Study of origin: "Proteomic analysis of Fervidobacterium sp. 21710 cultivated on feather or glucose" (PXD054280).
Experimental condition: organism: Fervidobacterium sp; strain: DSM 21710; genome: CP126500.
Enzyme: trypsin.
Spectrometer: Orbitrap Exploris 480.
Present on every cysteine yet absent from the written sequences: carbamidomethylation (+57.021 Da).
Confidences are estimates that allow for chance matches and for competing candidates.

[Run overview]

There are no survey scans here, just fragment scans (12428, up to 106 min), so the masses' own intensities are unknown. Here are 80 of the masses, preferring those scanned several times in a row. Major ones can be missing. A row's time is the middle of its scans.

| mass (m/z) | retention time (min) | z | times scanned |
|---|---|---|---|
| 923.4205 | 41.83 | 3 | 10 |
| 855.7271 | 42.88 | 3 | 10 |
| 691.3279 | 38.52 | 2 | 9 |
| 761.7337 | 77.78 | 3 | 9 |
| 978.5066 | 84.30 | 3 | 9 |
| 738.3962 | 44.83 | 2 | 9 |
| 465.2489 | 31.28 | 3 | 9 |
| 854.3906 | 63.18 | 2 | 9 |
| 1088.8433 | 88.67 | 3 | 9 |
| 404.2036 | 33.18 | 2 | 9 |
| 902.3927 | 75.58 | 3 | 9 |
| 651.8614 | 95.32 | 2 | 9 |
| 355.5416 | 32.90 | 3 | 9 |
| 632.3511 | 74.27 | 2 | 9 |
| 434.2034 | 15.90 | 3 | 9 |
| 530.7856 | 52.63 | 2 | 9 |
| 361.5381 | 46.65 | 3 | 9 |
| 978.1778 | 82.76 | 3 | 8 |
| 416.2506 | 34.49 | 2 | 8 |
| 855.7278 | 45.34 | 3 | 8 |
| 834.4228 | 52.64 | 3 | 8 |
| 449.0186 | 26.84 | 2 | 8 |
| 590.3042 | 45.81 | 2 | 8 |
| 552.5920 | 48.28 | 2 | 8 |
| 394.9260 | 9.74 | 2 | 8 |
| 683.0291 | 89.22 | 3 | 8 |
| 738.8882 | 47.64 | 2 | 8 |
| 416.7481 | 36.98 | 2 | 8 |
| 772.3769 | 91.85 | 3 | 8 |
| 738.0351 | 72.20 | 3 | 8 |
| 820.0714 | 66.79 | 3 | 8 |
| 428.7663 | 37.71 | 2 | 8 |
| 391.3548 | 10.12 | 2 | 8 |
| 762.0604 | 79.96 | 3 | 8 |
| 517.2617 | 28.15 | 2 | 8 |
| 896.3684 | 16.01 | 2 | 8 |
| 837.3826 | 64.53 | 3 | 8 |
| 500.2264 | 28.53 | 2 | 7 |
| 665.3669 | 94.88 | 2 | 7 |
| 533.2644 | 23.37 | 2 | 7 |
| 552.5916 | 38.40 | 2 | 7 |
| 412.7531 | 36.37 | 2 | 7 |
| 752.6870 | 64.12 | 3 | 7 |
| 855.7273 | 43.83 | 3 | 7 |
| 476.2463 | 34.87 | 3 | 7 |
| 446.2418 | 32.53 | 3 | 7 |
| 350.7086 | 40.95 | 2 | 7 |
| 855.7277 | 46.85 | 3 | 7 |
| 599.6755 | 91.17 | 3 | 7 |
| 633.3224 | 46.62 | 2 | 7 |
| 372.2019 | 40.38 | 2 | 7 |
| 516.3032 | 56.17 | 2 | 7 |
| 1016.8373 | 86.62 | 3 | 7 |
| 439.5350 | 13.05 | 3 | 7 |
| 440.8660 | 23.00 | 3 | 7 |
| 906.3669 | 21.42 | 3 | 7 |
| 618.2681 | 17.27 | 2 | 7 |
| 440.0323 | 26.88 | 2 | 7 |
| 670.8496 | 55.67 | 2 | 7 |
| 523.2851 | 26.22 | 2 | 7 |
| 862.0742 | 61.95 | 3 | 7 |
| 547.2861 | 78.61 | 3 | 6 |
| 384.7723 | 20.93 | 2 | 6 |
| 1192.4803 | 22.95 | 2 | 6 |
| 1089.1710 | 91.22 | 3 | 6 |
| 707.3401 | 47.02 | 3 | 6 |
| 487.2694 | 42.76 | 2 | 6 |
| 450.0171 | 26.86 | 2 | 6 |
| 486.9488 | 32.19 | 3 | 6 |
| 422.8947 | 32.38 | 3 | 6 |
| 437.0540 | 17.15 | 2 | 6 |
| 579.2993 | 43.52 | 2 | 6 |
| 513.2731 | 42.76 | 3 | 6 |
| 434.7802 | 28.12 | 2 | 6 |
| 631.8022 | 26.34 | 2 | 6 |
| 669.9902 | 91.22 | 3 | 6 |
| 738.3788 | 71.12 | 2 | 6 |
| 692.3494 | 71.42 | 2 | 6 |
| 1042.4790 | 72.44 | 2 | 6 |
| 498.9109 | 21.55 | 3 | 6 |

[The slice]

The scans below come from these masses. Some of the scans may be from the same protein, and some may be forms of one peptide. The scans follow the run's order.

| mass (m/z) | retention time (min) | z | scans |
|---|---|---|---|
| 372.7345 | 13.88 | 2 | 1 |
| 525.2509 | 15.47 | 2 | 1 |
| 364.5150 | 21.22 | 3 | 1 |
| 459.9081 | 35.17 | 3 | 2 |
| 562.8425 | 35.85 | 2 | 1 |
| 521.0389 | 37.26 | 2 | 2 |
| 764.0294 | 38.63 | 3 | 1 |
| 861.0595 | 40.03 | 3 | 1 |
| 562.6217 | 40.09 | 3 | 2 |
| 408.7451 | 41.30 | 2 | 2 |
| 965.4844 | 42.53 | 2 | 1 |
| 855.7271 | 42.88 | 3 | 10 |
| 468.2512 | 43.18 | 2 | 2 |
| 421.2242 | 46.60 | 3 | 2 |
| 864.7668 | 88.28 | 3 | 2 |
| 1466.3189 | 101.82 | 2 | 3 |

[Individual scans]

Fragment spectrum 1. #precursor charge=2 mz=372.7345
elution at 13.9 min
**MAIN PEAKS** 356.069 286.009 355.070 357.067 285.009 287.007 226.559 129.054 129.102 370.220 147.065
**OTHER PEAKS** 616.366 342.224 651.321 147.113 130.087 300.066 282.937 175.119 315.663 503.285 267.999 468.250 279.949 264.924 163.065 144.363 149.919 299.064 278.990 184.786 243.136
What each peak is: no ion series assigned
Sequences that fit: no peptide assigned

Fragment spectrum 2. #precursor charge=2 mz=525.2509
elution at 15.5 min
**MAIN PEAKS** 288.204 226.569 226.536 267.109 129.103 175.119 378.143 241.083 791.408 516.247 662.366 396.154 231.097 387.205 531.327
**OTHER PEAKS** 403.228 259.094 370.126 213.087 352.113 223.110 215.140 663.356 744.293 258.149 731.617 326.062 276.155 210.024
What each peak is: 175.119 y1 | 231.097 a2 | 241.083 b2-18 | 259.094 b2 | 288.204 y2 | 370.126 b3-18 | 387.205 y6-18^2+ | 403.228 y3 | 516.247 prec-18^2+ | 531.327 y4 | 662.366 y5 | 744.293 b6-18 | 791.408 y6
Sequences that fit:
- EEEMKDLR, 99%

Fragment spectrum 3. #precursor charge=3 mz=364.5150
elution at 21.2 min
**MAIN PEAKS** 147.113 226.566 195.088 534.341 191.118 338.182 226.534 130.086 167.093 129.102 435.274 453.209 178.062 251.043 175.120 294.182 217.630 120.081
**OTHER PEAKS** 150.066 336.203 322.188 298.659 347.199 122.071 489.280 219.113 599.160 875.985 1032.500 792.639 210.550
What each peak is: no ion series assigned
Sequences that fit: none found

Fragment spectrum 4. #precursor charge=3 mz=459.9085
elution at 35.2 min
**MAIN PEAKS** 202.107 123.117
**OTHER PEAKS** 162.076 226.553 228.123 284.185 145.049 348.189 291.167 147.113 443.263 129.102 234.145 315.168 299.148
What each peak is: no ion series assigned
Sequences that fit: unidentified

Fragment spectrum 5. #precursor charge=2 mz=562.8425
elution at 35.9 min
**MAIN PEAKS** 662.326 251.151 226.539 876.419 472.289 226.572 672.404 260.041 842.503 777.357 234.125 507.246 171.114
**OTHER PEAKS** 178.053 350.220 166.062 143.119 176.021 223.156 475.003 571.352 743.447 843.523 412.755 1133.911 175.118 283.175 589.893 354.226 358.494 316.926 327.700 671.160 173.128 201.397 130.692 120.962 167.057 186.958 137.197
What each peak is: no ion series assigned
Sequences that fit: unidentified

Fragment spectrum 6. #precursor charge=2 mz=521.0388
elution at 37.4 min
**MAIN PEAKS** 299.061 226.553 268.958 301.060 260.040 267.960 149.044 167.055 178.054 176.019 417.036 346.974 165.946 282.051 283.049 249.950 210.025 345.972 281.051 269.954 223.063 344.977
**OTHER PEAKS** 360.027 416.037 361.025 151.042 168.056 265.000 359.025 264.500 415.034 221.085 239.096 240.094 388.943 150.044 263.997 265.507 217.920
What each peak is: no ion series assigned
Sequences that fit: unassigned

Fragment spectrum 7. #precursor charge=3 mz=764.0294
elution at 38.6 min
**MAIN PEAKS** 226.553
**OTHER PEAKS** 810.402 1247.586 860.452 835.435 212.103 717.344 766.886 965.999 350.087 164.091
What each peak is: 717.344 y15^2+ | 766.886 y16^2+ | 810.402 y17^2+ | 835.435 y9 | 1247.586 y13
Sequences that fit:
- ECAPNVSVSVSTSHTTISGGGSR, 60%
- something unlisted, 40%

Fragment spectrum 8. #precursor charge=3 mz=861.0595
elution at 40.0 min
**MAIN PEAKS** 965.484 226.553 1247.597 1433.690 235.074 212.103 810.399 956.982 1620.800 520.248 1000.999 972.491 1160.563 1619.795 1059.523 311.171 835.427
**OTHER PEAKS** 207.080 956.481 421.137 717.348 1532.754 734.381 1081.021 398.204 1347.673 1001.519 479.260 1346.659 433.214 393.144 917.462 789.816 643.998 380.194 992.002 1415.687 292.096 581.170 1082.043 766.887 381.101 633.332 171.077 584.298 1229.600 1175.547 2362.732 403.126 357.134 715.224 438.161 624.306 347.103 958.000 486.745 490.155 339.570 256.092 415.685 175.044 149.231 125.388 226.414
What each peak is: 171.077 b2-64 | 207.080 a2 | 212.103 int(PN) | 235.074 b2 | 292.096 b3 | 311.171 int(PNV) | 347.103 int(GEC) | 393.144 a4 | 398.204 int(PNVS) | 403.126 b4-18 | 421.137 b4 | 433.214 y5 | 486.745 y10^2+ | 520.248 y6 | 581.170 b5 | 624.306 y13^2+ | 633.332 y7 | 717.348 y15^2+ | 734.381 y8 | 766.887 y16^2+ | 810.399 y17^2+ | 835.427 y9 | 956.481 y20-18^2+ | 956.982 y20-17^2+ | 965.484 y20^2+ | 972.491 y10 | 992.002 y21-18^2+ | 1000.999 y21^2+ | 1059.523 y11 | 1081.021 y22^2+ | 1160.563 y12 | 1229.600 y13-18 | 1247.597 y13 | 1346.659 y14 | 1347.673 y14 iso1 | 1415.687 y15-18 | 1433.690 y15 | 1532.754 y16 | 1619.795 y17 | 1620.800 y17 iso1
Sequences that fit:
- M(ox)SGECAPNVSVSVSTSHTTISGGGSR, 99%

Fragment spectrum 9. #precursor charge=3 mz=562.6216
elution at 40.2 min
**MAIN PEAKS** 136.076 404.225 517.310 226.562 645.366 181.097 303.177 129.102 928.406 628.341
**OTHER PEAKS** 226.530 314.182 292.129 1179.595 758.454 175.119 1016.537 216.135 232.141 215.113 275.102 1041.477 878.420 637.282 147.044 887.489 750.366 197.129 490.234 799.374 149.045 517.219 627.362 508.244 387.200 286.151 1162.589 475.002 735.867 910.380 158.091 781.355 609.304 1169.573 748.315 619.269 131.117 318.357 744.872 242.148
What each peak is: 136.076 imm(Y) | 158.091 y1-17 | 175.119 y1 | 215.113 y2-17 | 216.135 int(SK) | 232.141 y2 | 242.148 int(LQ) | 275.102 b2-17 | 286.151 y3-17 | 292.129 b2 | 303.177 y3 | 314.182 y6-18^2+ | 387.200 y4-17 | 404.225 y4 | 490.234 b4-17 | 508.244 int(SKYE) | 517.310 y5 | 627.362 y6-18 | 628.341 y6-17 | 645.366 y6 | 758.454 y7 | 781.355 b6-18 | 887.489 y8 | 928.406 b7 | 1016.537 y9 | 1041.477 b8 | 1162.589 y10-17 | 1179.595 y10
Sequences that fit:
- YQSKYEELQITAGR, 99%

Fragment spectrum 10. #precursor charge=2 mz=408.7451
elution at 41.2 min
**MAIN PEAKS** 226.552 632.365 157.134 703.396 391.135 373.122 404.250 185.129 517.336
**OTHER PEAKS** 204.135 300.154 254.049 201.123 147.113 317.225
What each peak is: 147.113 y1 | 157.134 a2 | 185.129 b2 | 201.123 int(IS) | 204.135 y2 | 300.154 b3 | 404.250 y4 | 517.336 y5 | 632.365 y6 | 703.396 y7
Sequences that fit:
- LADISLGK, 95%

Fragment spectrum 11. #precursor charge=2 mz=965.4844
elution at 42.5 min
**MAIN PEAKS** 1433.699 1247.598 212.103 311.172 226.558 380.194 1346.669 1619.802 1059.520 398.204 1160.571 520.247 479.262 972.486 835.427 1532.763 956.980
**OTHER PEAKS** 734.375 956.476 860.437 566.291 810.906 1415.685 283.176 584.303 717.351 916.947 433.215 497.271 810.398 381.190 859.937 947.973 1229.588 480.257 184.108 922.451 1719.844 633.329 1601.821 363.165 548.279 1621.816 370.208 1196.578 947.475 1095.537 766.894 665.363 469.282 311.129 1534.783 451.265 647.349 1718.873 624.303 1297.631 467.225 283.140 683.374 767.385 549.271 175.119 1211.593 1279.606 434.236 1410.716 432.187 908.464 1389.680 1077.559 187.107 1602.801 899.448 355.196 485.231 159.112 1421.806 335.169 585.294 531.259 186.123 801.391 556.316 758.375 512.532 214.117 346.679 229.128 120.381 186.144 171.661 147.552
Compared with scan 8, this peptide measures about 651.20 Da lighter. Recurring here: that scan's y13^2+, y14, y15, y15^2+, y16, y16^2+, y17 and y17^2+.
What each peak is: 159.112 int(VS-28) | 175.119 y1 | 184.108 a2 | 186.123 int(NV-28) | 187.107 int(VS) | 212.103 b2 | 214.117 int(NV) | 283.176 a3 | 311.172 b3 | 370.208 a4 | 380.194 b4-18 | 398.204 b4 | 433.215 y5 | 479.262 b5-18 | 497.271 b5 | 520.247 y6 | 548.279 b11^2+ | 566.291 b6-18 | 584.303 b6 | 624.303 y13^2+ | 633.329 y7 | 665.363 b7-18 | 683.374 b7 | 717.351 y15^2+ | 734.375 y8 | 758.375 y16-17^2+ | 766.894 y16^2+ | 801.391 y17-18^2+ | 810.398 y17^2+ | 810.906 y17^2+ iso1 | 835.427 y9 | 859.937 y18^2+ | 860.437 y18^2+ iso1 | 916.947 y19^2+ | 956.476 prec-18^2+ | 956.980 prec-17^2+ | 972.486 y10 | 1059.520 y11 | 1095.537 b11 | 1160.571 y12 | 1196.578 b12 | 1229.588 y13-18 | 1247.598 y13 | 1297.631 b13 | 1346.669 y14 | 1410.716 b14 | 1415.685 y15-18 | 1433.699 y15 | 1532.763 y16 | 1619.802 y17 | 1718.873 y18
Sequences that fit:
- PNVSVSVSTSHTTISGGGSR, 99%

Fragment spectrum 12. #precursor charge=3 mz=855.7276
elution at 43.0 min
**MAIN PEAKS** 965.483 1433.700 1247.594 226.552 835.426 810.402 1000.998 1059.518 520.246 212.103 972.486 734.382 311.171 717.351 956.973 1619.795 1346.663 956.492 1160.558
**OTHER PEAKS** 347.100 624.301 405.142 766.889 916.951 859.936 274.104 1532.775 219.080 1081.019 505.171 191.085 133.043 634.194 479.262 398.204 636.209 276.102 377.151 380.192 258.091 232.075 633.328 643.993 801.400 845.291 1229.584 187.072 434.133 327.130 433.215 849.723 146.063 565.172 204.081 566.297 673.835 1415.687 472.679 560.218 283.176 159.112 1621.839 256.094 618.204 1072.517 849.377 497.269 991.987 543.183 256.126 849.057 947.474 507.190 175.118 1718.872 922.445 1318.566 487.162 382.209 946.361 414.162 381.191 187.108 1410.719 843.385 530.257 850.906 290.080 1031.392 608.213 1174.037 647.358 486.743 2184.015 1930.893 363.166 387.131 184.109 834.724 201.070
Compared with scan 8, the neutral mass is about 16.00 Da lighter. The peaks in common include scan 8's y15^2+, y16, y16^2+, y17, y17^2+, y20^2+, y21^2+ and y22^2+. Moved by the same mass: scan 8's b2 to 219.080, b3 to 276.102, b4 to 405.142, b5 to 565.172.
What each peak is: 133.043 imm(C(cam)) | 159.112 int(VS-28) | 175.118 y1 | 184.109 int(PN-28) | 187.072 int(GE) | 187.108 int(VS) | 191.085 a2 | 201.070 b2-18 | 204.081 int(CA-28) | 212.103 int(PN) | 219.080 b2 | 232.075 int(CA) | 256.094 int(SGE-18) | 258.091 b3-18 | 274.104 int(SGE) | 276.102 b3 | 290.080 int(EC) | 311.171 int(PNV) | 347.100 int(GEC) | 377.151 a4 | 382.209 int(APNV) | 387.131 b4-18 | 398.204 int(PNVS) | 405.142 b4 | 433.215 y5 | 434.133 int(SGEC) | 486.743 y10^2+ | 497.269 int(PNVSV) | 520.246 y6 | 530.257 y11^2+ | 565.172 b5 | 608.213 a6 | 618.204 b6-18 | 624.301 y13^2+ | 633.328 y7 | 636.209 b6 | 673.835 y14^2+ | 717.351 y15^2+ | 734.382 y8 | 766.889 y16^2+ | 801.400 y17-18^2+ | 810.402 y17^2+ | 835.426 y9 | 849.723 prec-18^3+ | 859.936 y18^2+ | 916.951 y19^2+ | 946.361 b9 | 956.973 y20-17^2+ | 965.483 y20^2+ | 972.486 y10 | 991.987 y21-18^2+ | 1000.998 y21^2+ | 1059.518 y11 | 1072.517 y22-17^2+ | 1081.019 y22^2+ | 1160.558 y12 | 1174.037 y24^2+ | 1229.584 y13-18 | 1247.594 y13 | 1318.566 b13 | 1346.663 y14 | 1415.687 y15-18 | 1433.700 y15 | 1532.775 y16 | 1619.795 y17 | 1718.872 y18
Sequences that fit:
- MSGECAPNVSVSVSTSHTTISGGGSR, 99%

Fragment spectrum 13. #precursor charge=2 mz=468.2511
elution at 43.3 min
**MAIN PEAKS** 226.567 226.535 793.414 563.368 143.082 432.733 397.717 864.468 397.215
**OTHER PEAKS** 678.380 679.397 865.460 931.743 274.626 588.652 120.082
What each peak is: 143.082 b2 | 397.215 y7^2+ | 432.733 y8^2+
Sequences that fit:
- AAADGYLVR, 90%
Source protein: Peptidase M23 (A4H02_06555, A0A1E3G1T8, Fervidobacterium thailandense)

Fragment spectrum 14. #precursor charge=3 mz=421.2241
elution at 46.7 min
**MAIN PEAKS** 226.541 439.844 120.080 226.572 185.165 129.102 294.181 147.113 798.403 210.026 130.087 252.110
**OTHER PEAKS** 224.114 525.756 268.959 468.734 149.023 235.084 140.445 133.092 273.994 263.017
What each peak is: no ion series assigned
Sequences that fit: no reliable match

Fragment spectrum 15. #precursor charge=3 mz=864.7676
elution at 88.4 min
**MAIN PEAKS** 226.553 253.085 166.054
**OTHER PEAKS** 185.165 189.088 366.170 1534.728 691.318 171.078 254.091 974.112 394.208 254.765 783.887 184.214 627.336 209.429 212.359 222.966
What each peak is: 166.054 y1 | 185.165 a2 | 189.088 y2-64 | 253.085 y2 | 366.170 y3 | 691.318 b6 | 783.887 b14-17^2+
Sequences that fit:
- VLYDAEISQIHQSVTDTNVILSM(ox), 60%
- something unlisted, 40%

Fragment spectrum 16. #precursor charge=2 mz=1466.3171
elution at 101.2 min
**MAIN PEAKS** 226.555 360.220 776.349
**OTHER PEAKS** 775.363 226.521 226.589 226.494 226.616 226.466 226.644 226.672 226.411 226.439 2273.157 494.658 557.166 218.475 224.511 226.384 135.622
What each peak is: no ion series assigned
Sequences that fit: unidentified

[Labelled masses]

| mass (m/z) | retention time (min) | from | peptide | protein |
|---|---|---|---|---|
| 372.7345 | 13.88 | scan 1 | unlabelled | - |
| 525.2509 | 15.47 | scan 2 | EEEMKDLR | - |
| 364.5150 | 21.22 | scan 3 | unlabelled | - |
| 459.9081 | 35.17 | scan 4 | unlabelled | - |
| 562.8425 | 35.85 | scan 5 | unlabelled | - |
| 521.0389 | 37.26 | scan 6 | unlabelled | - |
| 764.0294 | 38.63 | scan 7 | ECAPNVSVSVSTSHTTISGGGSR (uncertain) | - |
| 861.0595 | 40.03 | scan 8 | M(ox)SGECAPNVSVSVSTSHTTISGGGSR | - |
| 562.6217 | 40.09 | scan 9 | YQSKYEELQITAGR | - |
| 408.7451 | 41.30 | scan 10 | LADISLGK | - |
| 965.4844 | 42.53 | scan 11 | PNVSVSVSTSHTTISGGGSR | - |
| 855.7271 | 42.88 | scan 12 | MSGECAPNVSVSVSTSHTTISGGGSR | - |
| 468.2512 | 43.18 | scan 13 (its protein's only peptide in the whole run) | AAADGYLVR | Peptidase M23 (A0A1E3G1T8) (rests on one peptide) |
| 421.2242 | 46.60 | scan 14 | unlabelled | - |
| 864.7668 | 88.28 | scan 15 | VLYDAEISQIHQSVTDTNVILSM(ox) (uncertain) | - |
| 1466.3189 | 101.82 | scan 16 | unlabelled | - |